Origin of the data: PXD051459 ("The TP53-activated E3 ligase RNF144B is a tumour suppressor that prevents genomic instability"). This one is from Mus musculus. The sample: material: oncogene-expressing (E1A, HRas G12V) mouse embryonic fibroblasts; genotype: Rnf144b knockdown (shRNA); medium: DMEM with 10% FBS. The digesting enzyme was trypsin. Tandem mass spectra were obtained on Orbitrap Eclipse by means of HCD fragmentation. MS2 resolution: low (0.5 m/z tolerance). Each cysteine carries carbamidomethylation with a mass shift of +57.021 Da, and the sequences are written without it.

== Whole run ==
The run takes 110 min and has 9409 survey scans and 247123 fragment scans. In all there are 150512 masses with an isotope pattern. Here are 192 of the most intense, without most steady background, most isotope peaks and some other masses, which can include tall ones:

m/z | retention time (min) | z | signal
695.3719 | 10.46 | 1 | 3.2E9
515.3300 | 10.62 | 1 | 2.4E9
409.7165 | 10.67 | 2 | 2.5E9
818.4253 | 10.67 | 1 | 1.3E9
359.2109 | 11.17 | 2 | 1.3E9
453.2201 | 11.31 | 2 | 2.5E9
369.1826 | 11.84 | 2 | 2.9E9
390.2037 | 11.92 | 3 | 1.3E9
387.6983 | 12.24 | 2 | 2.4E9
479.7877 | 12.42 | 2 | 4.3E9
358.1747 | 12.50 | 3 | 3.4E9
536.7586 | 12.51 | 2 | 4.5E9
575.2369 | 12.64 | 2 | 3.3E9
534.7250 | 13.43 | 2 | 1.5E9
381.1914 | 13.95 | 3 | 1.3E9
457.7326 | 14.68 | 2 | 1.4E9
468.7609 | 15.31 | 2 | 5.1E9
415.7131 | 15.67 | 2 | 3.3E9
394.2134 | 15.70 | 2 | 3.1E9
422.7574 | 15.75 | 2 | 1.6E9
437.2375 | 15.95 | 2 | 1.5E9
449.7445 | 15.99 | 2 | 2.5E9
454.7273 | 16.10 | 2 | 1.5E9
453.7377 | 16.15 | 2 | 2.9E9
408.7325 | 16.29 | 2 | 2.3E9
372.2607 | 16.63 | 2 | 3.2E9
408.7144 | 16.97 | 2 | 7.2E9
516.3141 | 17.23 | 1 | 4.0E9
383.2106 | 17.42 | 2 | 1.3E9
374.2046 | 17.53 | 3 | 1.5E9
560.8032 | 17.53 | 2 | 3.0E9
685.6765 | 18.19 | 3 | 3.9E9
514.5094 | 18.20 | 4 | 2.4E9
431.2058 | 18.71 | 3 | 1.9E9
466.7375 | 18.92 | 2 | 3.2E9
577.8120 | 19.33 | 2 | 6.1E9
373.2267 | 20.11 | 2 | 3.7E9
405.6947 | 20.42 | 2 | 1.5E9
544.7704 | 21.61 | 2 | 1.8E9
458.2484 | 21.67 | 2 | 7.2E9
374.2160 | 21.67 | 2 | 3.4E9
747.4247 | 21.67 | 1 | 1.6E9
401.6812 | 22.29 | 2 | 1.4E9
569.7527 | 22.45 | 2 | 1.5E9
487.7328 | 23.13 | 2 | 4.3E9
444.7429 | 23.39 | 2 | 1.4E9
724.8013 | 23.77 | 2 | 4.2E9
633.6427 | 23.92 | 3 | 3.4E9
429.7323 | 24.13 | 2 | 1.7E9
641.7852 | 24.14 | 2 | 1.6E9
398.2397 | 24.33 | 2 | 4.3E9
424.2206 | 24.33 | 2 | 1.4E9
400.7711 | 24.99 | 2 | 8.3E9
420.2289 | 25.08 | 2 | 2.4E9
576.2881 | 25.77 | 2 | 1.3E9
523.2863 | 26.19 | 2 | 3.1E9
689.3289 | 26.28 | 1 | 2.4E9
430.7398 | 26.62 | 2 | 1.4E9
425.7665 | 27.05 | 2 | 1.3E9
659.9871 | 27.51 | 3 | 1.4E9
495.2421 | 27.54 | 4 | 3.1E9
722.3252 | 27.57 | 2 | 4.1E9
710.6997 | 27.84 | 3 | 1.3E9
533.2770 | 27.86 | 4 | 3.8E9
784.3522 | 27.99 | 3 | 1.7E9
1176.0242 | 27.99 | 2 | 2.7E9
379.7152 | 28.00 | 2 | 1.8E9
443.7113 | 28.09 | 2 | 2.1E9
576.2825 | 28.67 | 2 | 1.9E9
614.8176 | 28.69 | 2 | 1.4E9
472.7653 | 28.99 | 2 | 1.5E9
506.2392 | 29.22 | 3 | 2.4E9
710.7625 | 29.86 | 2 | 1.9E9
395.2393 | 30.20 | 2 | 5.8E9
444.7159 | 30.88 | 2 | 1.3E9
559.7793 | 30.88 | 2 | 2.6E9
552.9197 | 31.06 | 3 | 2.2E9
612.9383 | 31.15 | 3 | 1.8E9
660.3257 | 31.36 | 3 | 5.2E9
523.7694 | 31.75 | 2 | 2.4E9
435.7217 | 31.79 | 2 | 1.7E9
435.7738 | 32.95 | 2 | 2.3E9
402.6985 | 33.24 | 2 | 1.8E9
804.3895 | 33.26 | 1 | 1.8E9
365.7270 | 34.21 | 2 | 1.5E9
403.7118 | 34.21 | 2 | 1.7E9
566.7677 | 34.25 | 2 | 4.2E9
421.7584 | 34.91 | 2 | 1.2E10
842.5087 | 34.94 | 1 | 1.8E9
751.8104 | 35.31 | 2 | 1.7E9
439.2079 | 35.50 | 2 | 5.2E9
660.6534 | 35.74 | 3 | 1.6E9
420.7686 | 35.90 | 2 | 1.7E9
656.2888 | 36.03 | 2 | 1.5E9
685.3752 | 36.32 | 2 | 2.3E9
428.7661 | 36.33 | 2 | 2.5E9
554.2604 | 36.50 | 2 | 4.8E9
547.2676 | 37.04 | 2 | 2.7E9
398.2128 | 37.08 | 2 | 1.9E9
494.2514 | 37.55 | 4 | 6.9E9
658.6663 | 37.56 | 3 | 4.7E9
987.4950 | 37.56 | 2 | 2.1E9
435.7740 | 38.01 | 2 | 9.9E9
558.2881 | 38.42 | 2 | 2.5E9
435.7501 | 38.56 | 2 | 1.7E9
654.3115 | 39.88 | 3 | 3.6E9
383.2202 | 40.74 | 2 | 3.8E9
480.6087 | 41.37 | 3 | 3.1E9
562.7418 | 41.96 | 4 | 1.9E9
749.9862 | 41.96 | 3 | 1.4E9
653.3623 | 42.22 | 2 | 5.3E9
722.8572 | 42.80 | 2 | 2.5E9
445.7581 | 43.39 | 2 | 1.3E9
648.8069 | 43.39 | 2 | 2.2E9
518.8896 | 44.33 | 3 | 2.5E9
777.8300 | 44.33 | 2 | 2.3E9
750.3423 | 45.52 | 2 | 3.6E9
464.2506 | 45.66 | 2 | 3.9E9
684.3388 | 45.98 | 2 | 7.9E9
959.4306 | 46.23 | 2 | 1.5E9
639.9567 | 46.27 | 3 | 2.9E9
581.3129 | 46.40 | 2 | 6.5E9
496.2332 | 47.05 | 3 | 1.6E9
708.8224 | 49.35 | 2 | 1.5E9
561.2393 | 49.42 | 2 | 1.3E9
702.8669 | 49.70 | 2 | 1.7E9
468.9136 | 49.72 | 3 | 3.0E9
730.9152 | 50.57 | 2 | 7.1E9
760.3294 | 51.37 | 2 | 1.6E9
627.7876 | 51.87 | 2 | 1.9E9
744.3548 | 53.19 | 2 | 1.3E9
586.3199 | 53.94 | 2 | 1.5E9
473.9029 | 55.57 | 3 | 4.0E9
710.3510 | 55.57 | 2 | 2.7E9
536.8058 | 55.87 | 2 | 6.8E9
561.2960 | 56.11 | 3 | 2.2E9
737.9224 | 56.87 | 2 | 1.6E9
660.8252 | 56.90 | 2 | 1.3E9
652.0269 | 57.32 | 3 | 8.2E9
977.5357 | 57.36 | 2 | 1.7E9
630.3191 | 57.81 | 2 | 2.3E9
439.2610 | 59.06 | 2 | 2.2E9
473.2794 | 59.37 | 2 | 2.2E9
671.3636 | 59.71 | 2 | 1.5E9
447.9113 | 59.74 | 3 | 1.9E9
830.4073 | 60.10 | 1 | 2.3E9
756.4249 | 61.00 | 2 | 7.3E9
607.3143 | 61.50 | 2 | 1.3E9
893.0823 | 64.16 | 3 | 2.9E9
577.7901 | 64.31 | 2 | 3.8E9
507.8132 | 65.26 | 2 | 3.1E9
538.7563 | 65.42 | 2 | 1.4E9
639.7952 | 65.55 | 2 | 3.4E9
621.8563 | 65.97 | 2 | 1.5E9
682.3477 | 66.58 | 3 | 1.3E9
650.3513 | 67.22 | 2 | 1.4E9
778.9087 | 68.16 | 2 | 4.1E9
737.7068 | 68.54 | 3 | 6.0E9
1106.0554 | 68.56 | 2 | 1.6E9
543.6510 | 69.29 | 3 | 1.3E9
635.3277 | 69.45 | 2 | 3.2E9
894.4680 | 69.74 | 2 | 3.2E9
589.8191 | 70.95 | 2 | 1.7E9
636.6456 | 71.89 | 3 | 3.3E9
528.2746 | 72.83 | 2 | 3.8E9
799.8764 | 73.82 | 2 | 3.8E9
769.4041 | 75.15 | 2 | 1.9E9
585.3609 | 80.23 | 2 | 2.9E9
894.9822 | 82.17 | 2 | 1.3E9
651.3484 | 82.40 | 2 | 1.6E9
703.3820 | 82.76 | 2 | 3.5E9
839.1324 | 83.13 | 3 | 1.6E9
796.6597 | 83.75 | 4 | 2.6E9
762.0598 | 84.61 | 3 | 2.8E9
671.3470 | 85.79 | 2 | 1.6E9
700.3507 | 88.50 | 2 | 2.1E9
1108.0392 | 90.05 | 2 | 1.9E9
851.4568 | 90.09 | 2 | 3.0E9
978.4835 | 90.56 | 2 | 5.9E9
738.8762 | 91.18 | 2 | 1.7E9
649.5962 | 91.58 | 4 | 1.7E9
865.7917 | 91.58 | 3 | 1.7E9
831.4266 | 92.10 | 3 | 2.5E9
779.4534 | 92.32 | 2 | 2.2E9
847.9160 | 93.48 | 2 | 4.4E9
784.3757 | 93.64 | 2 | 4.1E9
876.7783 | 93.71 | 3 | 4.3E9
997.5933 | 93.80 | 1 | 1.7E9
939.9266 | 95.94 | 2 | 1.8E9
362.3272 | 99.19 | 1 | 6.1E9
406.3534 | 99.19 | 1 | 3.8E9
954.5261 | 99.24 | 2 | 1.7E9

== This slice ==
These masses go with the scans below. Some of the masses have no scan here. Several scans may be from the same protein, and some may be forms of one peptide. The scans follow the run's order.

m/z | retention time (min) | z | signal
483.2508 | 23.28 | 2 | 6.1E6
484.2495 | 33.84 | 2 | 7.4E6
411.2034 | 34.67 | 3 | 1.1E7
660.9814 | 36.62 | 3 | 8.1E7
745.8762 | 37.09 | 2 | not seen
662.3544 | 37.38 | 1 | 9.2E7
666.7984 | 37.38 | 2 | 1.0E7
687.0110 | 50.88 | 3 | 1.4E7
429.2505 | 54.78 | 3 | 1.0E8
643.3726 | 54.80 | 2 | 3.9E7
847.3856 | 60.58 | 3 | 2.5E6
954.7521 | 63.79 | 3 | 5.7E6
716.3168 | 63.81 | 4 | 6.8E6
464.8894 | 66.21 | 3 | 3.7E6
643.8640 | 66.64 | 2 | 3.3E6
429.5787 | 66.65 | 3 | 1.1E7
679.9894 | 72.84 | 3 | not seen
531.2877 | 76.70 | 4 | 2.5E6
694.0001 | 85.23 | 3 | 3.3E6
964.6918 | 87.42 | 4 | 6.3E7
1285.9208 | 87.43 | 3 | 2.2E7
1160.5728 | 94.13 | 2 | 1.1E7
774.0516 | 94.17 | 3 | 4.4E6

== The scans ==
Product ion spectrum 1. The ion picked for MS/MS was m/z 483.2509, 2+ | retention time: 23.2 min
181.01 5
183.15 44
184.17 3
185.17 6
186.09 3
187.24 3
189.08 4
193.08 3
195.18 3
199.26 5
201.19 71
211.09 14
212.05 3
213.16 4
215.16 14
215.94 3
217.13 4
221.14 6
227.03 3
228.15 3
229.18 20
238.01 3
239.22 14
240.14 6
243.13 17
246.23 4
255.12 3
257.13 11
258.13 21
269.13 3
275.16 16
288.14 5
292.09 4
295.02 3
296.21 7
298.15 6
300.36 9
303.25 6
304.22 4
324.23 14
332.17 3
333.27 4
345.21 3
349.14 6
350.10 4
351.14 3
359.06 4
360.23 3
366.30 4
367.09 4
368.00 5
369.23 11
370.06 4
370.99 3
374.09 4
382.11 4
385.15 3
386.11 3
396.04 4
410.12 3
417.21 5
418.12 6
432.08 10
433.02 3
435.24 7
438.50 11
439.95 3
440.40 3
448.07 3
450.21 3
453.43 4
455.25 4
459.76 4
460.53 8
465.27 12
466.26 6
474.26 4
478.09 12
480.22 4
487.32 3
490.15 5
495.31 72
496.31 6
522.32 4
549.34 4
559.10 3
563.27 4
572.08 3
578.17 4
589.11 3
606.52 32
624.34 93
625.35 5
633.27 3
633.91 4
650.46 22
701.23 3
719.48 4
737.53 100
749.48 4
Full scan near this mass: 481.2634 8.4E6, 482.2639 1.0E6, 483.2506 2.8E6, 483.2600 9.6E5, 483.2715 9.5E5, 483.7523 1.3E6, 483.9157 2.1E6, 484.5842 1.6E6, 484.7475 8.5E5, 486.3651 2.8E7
Assignments:
275.16 y2 +QK
495.31 y4 +GY
624.34 y5 +E
737.53 y6 +I
369.23 y6^2
229.18 b2 +EV
257.13 y2-H2O
258.13 y2-NH3
211.09 b2-H2O
324.23 b3-H2O
201.19 a2
496.31 y4 isotope
625.35 y5 isotope
Matches:
1. EVIEGYQK: 98%
From: Transforming acidic coiled-coil-containing protein 3 (Tacc3, Q9JJ11)

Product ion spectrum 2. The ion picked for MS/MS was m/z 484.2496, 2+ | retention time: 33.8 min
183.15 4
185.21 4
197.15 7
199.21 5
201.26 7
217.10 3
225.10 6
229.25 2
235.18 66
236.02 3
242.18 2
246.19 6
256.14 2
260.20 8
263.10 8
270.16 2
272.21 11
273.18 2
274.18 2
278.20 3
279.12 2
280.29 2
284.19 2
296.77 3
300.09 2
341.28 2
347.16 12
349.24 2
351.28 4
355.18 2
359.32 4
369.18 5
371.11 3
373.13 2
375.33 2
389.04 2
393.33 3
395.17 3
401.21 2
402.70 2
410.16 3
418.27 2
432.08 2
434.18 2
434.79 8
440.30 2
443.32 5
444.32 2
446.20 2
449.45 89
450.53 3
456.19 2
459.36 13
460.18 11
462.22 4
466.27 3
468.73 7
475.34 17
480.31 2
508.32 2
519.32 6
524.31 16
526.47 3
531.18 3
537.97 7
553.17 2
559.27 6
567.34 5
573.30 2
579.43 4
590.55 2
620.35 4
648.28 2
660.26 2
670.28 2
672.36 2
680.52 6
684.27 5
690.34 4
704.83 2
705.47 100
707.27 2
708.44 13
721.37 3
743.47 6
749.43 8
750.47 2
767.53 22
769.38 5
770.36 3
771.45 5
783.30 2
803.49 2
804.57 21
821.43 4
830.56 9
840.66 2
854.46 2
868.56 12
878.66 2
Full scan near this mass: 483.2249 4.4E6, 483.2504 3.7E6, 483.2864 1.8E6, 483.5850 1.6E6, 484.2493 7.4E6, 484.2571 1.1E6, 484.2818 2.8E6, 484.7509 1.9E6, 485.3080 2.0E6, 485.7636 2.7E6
Assignments:
359.32 y3 +IVK
519.32 y4 +C
705.47 y6 +GE
804.57 y7 +V
263.10 b2 +YV
449.45 b4 +GE
821.43 b7 +CIV
235.18 a2
475.34 p-H2O^2
450.53 b4 isotope
Matches:
1. YVGECIVK: 98%
From: Transforming acidic coiled-coil-containing protein 3 (Tacc3, Q9JJ11)

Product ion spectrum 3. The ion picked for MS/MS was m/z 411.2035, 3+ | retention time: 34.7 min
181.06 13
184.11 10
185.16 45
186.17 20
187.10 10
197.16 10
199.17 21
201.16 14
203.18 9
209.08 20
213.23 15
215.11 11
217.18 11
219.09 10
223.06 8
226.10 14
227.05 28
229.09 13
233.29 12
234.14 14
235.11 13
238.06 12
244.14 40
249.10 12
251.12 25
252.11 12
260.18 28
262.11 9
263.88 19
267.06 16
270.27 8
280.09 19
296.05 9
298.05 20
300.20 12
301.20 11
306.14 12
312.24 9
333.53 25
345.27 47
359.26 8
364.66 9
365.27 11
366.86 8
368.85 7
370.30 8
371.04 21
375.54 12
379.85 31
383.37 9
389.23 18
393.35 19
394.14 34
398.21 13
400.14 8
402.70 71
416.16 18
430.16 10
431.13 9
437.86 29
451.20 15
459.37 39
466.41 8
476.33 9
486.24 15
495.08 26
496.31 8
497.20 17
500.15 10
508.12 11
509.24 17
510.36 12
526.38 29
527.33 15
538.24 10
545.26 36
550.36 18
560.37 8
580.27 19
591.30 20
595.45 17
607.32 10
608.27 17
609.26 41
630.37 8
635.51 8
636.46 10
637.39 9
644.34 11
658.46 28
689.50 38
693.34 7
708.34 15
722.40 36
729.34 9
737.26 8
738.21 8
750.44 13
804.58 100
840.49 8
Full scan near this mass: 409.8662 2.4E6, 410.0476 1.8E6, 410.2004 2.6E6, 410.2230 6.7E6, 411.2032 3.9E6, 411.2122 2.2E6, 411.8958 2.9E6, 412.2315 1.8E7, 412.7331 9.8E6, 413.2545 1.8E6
Assignments:
260.18 y2 +LK
389.23 y3 +E
526.38 y4 +H
689.50 y5 +Y
345.27 y5^2
804.58 y6 +D
402.70 y6^2
459.37 y7^2 +I
495.08 y8^2 +A
244.14 b2 +DQ
Matches:
1. DQAIDYHELK: 99%
From: Centrin-3 (Cetn3, O35648)

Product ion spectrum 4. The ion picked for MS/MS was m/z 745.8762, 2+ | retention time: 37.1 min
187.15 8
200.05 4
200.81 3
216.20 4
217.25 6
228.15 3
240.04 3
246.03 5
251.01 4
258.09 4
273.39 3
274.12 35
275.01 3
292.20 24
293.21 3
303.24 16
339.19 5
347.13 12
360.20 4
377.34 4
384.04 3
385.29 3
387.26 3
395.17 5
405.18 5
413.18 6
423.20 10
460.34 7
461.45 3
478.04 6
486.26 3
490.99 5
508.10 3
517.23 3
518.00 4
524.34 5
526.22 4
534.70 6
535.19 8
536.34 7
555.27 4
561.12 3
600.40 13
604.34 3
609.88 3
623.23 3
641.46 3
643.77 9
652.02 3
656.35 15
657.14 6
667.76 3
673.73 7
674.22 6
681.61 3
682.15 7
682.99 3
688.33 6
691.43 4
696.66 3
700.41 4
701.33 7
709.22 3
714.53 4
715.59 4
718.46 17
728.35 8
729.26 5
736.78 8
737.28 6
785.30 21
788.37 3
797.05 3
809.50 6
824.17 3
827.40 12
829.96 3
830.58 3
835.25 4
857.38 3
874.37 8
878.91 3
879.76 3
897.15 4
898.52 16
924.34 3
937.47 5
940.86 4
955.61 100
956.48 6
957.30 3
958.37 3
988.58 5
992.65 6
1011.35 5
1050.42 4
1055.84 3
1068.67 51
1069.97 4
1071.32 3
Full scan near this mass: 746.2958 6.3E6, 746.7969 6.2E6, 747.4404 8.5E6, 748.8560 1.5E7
Assignments:
303.24 y2 +RK
555.27 y4 +HD
656.35 y5 +T
785.30 y6 +E
898.52 y7 +L
955.61 y8 +G
1068.67 y9 +L
600.40 y10^2 +M
292.20 b3 +GSF
423.20 b4 +M
274.12 b3-H2O
405.18 b4-H2O
395.17 a4
736.78 p-H2O^2
956.48 y8 isotope
Matches:
1. GSFMLGLETHDRK: 99%
From: COP9 signalosome complex subunit 5 (Cops5, O35864)

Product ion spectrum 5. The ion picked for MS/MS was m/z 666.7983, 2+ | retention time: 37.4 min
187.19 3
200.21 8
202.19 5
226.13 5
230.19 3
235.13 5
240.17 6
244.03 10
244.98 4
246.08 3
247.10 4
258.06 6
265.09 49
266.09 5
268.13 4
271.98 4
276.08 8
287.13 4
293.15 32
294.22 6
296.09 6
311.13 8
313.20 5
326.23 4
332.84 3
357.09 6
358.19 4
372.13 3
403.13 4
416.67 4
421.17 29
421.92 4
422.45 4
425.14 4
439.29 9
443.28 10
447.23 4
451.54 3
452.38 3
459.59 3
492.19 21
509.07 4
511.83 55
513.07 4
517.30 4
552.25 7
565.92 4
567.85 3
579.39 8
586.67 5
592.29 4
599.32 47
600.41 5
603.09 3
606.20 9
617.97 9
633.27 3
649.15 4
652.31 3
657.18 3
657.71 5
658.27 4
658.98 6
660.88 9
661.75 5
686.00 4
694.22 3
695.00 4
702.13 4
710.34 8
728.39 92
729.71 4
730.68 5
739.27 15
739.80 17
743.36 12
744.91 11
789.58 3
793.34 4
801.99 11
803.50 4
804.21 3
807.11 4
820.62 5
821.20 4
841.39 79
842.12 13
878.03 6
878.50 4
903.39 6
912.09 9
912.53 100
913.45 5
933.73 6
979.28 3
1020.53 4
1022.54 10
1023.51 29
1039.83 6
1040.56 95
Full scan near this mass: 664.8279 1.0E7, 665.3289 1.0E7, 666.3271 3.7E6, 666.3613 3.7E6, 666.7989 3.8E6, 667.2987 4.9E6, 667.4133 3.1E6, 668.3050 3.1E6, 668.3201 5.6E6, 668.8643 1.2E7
Assignments:
439.29 y3 +YTR
599.32 y4 +C
728.39 y5 +E
841.39 y6 +I
912.53 y7 +A
1040.56 y8 +Q
293.15 b2 +YE
421.17 b3 +Q
492.19 b4 +A
710.34 y5-H2O
1022.54 y8-H2O
1023.51 y8-NH3
511.83 y8-H2O^2
403.13 b3-H2O
265.09 a2
276.08 y2 or b2-NH3
600.41 y4 isotope
913.45 y7 isotope
Matches:
1. YEQAIECYTR: 99%
From: RNA polymerase II-associated protein 3 (Rpap3, Q9D706)

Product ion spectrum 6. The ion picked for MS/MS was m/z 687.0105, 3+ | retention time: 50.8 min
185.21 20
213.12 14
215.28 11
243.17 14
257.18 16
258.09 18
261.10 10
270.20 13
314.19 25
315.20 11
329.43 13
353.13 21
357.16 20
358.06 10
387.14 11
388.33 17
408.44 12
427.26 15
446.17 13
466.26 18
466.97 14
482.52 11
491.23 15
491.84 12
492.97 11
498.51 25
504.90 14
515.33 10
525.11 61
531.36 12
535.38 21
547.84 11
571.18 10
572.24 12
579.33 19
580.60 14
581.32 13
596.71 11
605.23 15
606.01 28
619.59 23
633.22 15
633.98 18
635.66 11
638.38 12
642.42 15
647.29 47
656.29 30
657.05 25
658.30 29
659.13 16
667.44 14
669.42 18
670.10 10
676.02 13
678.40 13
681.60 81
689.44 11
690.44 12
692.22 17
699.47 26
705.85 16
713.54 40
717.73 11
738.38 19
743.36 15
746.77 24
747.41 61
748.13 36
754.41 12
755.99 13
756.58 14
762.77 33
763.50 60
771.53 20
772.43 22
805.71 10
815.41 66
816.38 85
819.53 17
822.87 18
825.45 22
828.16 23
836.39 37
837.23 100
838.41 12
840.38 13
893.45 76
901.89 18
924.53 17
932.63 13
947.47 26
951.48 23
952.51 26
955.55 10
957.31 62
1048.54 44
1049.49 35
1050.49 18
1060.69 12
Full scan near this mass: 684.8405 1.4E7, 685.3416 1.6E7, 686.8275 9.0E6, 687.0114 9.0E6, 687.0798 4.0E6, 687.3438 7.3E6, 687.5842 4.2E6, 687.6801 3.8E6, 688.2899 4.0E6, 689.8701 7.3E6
Assignments:
388.33 y3 +LQK
535.38 y4 +F
357.16 b3 +REA
658.30 b6 +PFG
771.53 b7 +L
713.54 b12^2
762.77 b13^2 +V
836.39 b14^2 +F
957.31 b16^2 +LQ
258.09 a2 or y2-NH3
659.13 b6 isotope
Matches:
1. REAPFGLQNDHCVFLQK: 99%
From: Transforming acidic coiled-coil-containing protein 3 (Tacc3, Q9JJ11)

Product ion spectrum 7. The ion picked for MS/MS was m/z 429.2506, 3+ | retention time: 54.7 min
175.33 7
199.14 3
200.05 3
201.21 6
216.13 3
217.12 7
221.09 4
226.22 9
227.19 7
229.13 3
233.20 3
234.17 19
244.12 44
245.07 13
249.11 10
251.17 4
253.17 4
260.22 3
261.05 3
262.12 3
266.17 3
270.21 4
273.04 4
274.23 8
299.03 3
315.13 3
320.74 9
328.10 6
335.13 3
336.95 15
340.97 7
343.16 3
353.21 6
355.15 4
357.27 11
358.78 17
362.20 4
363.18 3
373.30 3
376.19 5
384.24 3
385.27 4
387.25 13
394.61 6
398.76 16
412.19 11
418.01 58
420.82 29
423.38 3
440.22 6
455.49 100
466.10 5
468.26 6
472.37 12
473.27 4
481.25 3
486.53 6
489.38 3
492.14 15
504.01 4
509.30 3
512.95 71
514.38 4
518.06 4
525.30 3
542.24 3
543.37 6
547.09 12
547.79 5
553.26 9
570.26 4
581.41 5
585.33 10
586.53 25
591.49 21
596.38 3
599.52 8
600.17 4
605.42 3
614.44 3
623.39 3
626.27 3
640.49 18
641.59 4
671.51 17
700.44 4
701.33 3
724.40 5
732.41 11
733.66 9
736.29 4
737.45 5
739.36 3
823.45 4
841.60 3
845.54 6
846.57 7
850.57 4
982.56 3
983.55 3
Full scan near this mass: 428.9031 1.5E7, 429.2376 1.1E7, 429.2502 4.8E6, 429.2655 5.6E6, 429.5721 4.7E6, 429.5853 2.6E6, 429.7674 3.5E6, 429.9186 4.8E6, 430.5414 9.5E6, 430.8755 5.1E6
Assignments:
274.23 y2 +VR
387.25 y3 +I
543.37 y5 +GV
640.49 y6 +P
320.74 y6^2
398.76 y7^2 +R
455.49 y8^2 +L
512.95 y9^2 +D
586.53 y10^2 +F
262.12 b2 +NF
472.37 b4-H2O
234.17 a2
244.12 b2-H2O or y4^2
641.59 y6 isotope
Matches:
1. NFDLRPGVIVR: 99%
From: S-adenosylmethionine synthase isoform type-2 (Mat2a, Q3THS6) (or a close relative)

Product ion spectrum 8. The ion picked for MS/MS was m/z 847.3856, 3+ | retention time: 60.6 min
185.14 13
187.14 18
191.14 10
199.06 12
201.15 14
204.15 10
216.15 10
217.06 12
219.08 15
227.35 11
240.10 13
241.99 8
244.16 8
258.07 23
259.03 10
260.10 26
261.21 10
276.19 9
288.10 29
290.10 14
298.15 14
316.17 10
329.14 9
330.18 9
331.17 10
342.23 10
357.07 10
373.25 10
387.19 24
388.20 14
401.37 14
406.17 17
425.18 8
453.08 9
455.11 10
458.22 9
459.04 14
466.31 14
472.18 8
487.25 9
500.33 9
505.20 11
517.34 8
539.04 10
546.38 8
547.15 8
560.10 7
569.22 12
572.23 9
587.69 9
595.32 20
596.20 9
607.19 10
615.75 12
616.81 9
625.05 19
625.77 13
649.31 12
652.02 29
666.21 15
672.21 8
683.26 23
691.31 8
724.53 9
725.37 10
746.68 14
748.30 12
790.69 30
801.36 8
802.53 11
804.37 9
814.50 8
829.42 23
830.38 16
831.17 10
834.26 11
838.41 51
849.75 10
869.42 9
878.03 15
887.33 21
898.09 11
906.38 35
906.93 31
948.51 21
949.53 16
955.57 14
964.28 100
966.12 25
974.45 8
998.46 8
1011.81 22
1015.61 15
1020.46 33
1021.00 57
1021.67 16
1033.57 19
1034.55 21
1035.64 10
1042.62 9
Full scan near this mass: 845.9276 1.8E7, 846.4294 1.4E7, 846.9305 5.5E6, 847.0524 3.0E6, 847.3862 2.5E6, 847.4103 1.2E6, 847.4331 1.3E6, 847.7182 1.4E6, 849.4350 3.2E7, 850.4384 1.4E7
Assignments:
466.31 y3 +YRK
724.53 y5 +EE
887.33 y6 +Y
1015.61 y7 +Q
878.03 y14^2
906.38 y15^2 +G
964.28 y16^2 +D
1020.46 y17^2 +L
187.14 b2 +VS
316.17 b3 +E
387.19 b4 +A
500.33 b5 +L
539.04 b11^2
998.46 y7-NH3
Matches:
1. VSEALLDGSFGNCSSQYEEYRK selected as M+1: 99%
From: N-alpha-acetyltransferase 16, NatA auxiliary subunit (Naa16, Q9DBB4)

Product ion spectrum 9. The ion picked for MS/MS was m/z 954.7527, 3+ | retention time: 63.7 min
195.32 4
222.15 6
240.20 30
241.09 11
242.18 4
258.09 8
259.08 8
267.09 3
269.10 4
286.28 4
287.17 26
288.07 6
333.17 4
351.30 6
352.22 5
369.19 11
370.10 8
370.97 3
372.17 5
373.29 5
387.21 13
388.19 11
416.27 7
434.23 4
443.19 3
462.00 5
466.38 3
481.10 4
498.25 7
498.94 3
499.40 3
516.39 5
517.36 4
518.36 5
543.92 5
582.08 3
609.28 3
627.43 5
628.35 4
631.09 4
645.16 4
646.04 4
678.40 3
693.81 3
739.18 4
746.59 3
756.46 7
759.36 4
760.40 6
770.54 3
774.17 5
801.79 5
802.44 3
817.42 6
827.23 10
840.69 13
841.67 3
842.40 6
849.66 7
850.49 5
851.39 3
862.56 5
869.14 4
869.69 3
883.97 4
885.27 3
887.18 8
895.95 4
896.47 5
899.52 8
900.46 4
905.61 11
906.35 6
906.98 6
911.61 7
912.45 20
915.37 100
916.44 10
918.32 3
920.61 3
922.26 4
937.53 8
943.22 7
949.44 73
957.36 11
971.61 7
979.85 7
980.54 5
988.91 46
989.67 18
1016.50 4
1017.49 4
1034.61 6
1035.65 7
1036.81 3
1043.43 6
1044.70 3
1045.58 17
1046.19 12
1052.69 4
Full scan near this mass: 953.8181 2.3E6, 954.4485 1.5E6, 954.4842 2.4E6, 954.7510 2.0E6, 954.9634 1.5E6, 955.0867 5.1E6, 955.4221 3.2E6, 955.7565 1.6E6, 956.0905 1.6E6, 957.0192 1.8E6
Assignments:
287.17 y2 +HM
416.27 y3 +E
760.40 y6 +SEQ
915.37 y15^2
988.91 y16^2 +F
258.09 b2 +EK
387.21 b3 +E
887.18 b7
240.20 b2-H2O
369.19 b3-H2O
Matches:
1. EKEEEELFPESERPEMLSEQEHM: 99%
From: Poly(U)-binding-splicing factor PUF60 (Puf60, Q3UEB3)

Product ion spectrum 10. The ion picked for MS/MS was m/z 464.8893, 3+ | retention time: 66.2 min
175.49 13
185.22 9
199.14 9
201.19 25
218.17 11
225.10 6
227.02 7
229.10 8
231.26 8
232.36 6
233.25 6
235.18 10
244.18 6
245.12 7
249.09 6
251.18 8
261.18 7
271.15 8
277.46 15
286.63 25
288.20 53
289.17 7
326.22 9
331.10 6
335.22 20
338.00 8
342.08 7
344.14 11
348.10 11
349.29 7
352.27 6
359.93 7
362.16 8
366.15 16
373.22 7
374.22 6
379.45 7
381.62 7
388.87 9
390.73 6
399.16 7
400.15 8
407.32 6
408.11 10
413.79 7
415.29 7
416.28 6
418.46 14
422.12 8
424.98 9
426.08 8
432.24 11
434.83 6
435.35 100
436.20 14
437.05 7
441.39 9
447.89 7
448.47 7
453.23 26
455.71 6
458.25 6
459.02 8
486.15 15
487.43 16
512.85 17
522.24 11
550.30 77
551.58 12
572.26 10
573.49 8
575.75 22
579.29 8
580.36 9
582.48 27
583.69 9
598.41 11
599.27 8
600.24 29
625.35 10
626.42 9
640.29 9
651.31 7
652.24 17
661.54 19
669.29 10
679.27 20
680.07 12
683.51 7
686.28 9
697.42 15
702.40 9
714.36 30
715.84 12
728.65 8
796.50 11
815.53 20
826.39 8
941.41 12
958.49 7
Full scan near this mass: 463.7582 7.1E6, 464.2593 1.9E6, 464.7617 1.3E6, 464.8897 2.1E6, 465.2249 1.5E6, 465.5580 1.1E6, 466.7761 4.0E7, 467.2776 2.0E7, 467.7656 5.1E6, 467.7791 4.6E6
Assignments:
288.20 y2 +LR
435.35 y3 +F
550.30 y4 +D
679.27 y5 +E
229.10 b2 +DL
366.15 b3 +H
453.23 b4 +S
600.24 b5 +F
714.36 b6 +N
958.49 b8 +ED
271.15 y2-NH3
436.20 y3 isotope
680.07 y5 isotope
Matches:
1. DLHSFNEDFLR: 99%
From: N-alpha-acetyltransferase 16, NatA auxiliary subunit (Naa16, Q9DBB4)

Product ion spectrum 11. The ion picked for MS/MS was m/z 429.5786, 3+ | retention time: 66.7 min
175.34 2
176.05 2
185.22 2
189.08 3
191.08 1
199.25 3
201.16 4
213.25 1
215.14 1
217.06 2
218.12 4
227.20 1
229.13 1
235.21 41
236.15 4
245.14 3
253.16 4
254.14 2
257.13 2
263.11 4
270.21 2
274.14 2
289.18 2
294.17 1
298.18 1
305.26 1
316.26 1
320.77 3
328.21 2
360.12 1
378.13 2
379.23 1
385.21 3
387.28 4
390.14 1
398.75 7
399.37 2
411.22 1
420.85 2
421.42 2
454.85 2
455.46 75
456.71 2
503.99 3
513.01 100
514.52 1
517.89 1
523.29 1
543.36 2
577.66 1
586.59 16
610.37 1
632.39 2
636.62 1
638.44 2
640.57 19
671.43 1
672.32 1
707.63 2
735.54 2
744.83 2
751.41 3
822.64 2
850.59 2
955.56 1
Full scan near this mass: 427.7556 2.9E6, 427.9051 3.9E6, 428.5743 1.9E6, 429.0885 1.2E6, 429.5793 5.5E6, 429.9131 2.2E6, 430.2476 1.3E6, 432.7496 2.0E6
Relative to scan 7, the neutral mass is about 0.98 Da heavier. The peaks in common include scan 7's y3, y5, y6, y6^2, y7^2, y8^2, y9^2 and y10^2.
Assignments:
274.14 y2 +VR
387.28 y3 +I
543.36 y5 +GV
640.57 y6 +P
320.77 y6^2
398.75 y7^2 +R
455.46 y8^2 +L
513.01 y9^2 +D
586.59 y10^2 +F
263.11 b2 +N[Deamidated]F
257.13 y2-NH3
503.99 y9-H2O^2
245.14 b2-H2O
235.21 a2
Matches:
1. N[Deamidated]FDLRPGVIVR: 98%
From: S-adenosylmethionine synthase isoform type-2 (Mat2a, Q3THS6) (or a close relative)

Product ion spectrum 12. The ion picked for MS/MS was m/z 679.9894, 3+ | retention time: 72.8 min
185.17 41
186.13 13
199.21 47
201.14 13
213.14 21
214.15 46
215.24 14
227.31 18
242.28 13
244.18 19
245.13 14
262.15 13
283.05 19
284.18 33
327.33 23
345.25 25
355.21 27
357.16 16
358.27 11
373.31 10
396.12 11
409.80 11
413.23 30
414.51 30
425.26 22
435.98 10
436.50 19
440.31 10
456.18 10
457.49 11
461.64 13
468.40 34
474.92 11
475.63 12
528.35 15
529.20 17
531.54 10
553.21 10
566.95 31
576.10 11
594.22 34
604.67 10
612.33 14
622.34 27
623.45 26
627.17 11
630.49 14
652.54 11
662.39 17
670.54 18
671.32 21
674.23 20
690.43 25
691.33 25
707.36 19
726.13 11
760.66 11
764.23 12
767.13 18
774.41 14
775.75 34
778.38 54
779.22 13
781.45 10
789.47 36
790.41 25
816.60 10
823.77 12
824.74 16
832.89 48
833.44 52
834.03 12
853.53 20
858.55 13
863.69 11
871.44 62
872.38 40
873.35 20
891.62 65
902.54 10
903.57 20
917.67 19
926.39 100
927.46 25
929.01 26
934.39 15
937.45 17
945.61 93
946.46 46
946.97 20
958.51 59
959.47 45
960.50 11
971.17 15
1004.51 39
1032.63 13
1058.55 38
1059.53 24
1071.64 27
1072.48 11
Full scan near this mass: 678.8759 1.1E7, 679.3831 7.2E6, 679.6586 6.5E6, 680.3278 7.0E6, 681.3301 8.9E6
Assignments:
413.23 y3 +HEK
528.35 y4 +D
627.17 y5 +V
774.41 y6 +F
871.44 y7 +P
958.51 y8 +S
1071.64 y9 +L
662.39 y11^2 +N[Deamidated]H
775.75 y13^2 +NL
833.44 y14^2 +D
926.39 y15^2 +W
373.31 b2 +WW
355.21 b2-H2O
345.25 a2
674.23 p-H2O^3
872.38 y7 isotope
959.47 y8 isotope
1072.48 y9 isotope
Matches:
1. WWDNLN[Deamidated]HLSPFVDHEK: 85%
2. WWDN[Deamidated]LNHLSPFVDHEK: 10%
The fragments leave the site open.
From: Isopentenyl-diphosphate Delta-isomerase 1 (Idi1, P58044)

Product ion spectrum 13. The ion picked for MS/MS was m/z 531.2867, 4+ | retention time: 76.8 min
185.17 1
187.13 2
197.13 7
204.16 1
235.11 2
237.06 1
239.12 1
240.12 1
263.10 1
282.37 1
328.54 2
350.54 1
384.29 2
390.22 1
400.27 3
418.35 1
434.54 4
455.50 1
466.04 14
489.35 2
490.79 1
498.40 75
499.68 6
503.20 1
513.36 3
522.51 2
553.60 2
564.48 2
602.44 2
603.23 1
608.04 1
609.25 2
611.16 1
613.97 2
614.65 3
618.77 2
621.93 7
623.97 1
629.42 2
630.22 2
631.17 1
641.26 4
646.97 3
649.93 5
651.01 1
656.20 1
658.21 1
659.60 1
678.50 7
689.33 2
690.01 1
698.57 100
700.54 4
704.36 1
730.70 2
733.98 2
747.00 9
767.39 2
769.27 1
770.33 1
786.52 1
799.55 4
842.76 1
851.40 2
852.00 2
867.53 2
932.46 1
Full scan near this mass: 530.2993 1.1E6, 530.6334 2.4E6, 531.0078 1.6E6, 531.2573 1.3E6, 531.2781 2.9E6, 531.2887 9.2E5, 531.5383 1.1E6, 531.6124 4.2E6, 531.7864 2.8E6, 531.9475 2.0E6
Assignments:
602.44 y5
867.53 y7 +HQ
564.48 y9^2 +FI
621.93 y10^2 +D
767.39 b7
498.40 b9^2 +ID
Matches:
1. ALVHSMQIDFIHQLVQSR: 99%
From: Mediator of RNA polymerase II transcription subunit 14 (Med14, A2ABV5)

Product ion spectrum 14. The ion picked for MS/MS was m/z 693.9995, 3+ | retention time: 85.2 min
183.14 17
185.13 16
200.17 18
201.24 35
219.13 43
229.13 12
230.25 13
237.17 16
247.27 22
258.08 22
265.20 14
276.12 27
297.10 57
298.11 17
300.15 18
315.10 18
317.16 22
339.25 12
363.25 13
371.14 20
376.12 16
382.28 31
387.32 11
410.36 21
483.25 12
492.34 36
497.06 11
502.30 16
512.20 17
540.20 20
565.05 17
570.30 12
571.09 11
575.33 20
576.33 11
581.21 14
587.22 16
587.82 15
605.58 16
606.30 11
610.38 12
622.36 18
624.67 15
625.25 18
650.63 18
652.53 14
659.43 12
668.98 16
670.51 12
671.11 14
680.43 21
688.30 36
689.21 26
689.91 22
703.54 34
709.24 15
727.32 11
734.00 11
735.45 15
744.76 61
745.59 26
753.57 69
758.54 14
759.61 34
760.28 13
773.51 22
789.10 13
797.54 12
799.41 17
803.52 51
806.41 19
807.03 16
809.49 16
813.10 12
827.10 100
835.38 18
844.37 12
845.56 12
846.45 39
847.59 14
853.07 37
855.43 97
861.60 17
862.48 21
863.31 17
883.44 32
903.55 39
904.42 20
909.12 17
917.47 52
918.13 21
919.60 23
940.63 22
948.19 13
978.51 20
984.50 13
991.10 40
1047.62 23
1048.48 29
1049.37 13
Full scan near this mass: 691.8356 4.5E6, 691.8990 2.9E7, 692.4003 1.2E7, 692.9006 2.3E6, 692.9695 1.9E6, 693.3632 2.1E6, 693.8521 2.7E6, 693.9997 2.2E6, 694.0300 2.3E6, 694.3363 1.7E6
Assignments:
276.12 y2 +EK
540.20 y4 +TY
1048.48 y8
625.25 y10^2 +SL
753.57 y12^2 +QE
827.10 y13^2 +F
883.44 y14^2 +L
940.63 y15^2 +N
201.24 b2 +EA
575.33 b5 +NLF
703.54 b6 +Q
410.36 b4-H2O
919.60 y7 or b8
688.30 p-H2O^3
1049.37 y8 isotope
Matches:
1. EANLFQESLEHIETYEK: 99%
From: N-alpha-acetyltransferase 16, NatA auxiliary subunit (Naa16, Q9DBB4)

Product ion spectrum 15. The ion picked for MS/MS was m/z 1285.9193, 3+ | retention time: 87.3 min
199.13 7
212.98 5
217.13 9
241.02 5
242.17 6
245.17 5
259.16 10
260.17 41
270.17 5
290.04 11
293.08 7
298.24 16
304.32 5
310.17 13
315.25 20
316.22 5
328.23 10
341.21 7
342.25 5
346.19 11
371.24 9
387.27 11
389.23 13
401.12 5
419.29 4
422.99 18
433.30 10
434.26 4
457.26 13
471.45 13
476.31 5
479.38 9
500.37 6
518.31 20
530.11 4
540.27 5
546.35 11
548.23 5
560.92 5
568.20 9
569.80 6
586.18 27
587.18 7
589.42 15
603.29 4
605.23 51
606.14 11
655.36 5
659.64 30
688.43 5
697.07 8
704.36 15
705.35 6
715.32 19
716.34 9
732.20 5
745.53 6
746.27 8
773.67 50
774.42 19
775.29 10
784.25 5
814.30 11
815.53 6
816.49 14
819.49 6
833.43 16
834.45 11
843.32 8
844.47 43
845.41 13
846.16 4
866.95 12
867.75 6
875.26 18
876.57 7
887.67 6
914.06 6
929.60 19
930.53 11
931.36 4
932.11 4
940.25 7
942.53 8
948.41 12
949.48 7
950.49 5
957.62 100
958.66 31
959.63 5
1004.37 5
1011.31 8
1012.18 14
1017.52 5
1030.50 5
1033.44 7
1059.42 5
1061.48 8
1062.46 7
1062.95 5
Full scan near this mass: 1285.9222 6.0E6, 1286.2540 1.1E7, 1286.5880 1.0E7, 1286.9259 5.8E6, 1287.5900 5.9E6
Assignments:
260.17 y2 +LK
389.23 y3 +E
518.31 y4 +E
605.23 y5 +S
704.36 y6 +V
833.43 y7 +E
948.41 y8 +D
866.95 y14^2
304.32 b2 +RF
433.30 b3 +E
217.13 b3^2
546.35 b4 +I
387.27 b6^2 +IN
844.47 b7 +A
422.99 b7^2
957.62 b8 +I
479.38 b8^2
242.17 y2-H2O
371.24 y3-H2O
929.60 a8
816.49 a7 or y7-NH3
606.14 y5 isotope
705.35 y6 isotope
845.41 b7 isotope
949.48 y8 isotope
958.66 b8 isotope
Matches:
1. RFEIINAIYEPTEEECEWKPDEEDEVSEELK: 99%
From: Nucleosome assembly protein 1-like 1 (Nap1l1, P28656)

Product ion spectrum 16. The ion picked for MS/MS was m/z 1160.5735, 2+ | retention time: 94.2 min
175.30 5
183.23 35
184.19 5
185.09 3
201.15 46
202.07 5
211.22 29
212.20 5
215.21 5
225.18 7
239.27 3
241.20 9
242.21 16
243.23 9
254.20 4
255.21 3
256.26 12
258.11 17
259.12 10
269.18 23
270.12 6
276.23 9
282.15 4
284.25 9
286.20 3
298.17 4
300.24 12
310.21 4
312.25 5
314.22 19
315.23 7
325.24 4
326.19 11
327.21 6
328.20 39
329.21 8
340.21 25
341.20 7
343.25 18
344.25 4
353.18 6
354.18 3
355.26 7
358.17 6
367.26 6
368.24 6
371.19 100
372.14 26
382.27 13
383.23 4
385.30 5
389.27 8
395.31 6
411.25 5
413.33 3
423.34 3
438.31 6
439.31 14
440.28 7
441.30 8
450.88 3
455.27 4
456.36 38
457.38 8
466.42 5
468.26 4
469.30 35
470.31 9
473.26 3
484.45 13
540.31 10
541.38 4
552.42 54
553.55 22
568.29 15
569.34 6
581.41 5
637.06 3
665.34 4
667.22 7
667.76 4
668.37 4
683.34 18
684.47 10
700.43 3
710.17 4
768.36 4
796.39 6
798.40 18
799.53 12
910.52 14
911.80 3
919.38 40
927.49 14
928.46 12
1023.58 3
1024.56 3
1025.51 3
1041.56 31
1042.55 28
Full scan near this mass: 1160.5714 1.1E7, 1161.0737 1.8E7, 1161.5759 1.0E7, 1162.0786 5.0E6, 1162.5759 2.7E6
Assignments:
175.30 y1 +R
276.23 y2 +T
389.27 y3 +L
552.42 y4 +Y
798.40 y6 +MD
927.49 y7 +E
1041.56 y8 +N
919.38 y15^2
201.15 b2 +AE
314.22 b3 +L
371.19 b4 +G
484.45 b5 +I
581.41 b6 +P
258.11 y2-H2O
1024.56 y8-NH3
183.23 b2-H2O
353.18 b4-H2O
466.42 b5-H2O
286.20 a3
343.25 a4
456.36 a5
372.14 b4 isotope
553.55 y4 isotope
Matches:
1. AELGIPLEEVDLNEMDYLTR: 99%
From: Isopentenyl-diphosphate Delta-isomerase 1 (Idi1, P58044)

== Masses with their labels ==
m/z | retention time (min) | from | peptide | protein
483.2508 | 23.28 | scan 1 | EVIEGYQK | Tacc3
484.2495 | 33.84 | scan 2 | YVGECIVK | Tacc3
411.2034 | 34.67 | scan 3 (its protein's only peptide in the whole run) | DQAIDYHELK | Cetn3 (rests on one peptide)
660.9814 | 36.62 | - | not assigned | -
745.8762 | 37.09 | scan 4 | GSFMLGLETHDRK | Cops5
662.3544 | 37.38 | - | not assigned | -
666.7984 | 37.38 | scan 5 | YEQAIECYTR | Rpap3
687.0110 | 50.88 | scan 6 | REAPFGLQNDHCVFLQK | Tacc3
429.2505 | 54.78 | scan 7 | NFDLRPGVIVR | Mat2a (or a close relative)
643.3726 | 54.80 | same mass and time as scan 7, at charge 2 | NFDLRPGVIVR | Mat2a (or a close relative)
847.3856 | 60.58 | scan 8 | VSEALLDGSFGNCSSQYEEYRK selected as M+1 | Naa16
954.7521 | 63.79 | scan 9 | EKEEEELFPESERPEMLSEQEHM | Puf60
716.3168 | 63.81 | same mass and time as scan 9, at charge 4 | EKEEEELFPESERPEMLSEQEHM | Puf60
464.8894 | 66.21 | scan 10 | DLHSFNEDFLR | Naa16
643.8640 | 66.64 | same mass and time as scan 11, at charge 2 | N[Deamidated]FDLRPGVIVR | Mat2a (or a close relative)
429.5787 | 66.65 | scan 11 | N[Deamidated]FDLRPGVIVR | Mat2a (or a close relative)
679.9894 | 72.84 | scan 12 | WWDNLN[Deamidated]HLSPFVDHEK (site uncertain) | Idi1
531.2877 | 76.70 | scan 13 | ALVHSMQIDFIHQLVQSR | Med14
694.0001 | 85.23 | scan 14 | EANLFQESLEHIETYEK | Naa16
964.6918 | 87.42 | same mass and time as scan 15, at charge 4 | RFEIINAIYEPTEEECEWKPDEEDEVSEELK | Nap1l1
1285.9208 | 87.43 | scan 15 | RFEIINAIYEPTEEECEWKPDEEDEVSEELK | Nap1l1
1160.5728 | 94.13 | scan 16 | AELGIPLEEVDLNEMDYLTR | Idi1
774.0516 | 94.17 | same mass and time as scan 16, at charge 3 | AELGIPLEEVDLNEMDYLTR | Idi1

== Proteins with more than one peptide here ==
- Scans 1, 2 and 6: 3 peptides of Transforming acidic coiled-coil-containing protein 3 (Tacc3, Q9JJ11). These scans cover residues 78-94, 527-534 and 542-549 of its 631 residues.
- Scans 8, 10 and 14: 3 peptides of N-alpha-acetyltransferase 16, NatA auxiliary subunit (Naa16, Q9DBB4). These scans cover residues 202-218, 745-755 and 804-825 of its 864 residues.
- Scans 12 and 16: 2 peptides of Isopentenyl-diphosphate Delta-isomerase 1 (Idi1, P58044). These scans cover residues 114-133 and 208-223 of its 227 residues.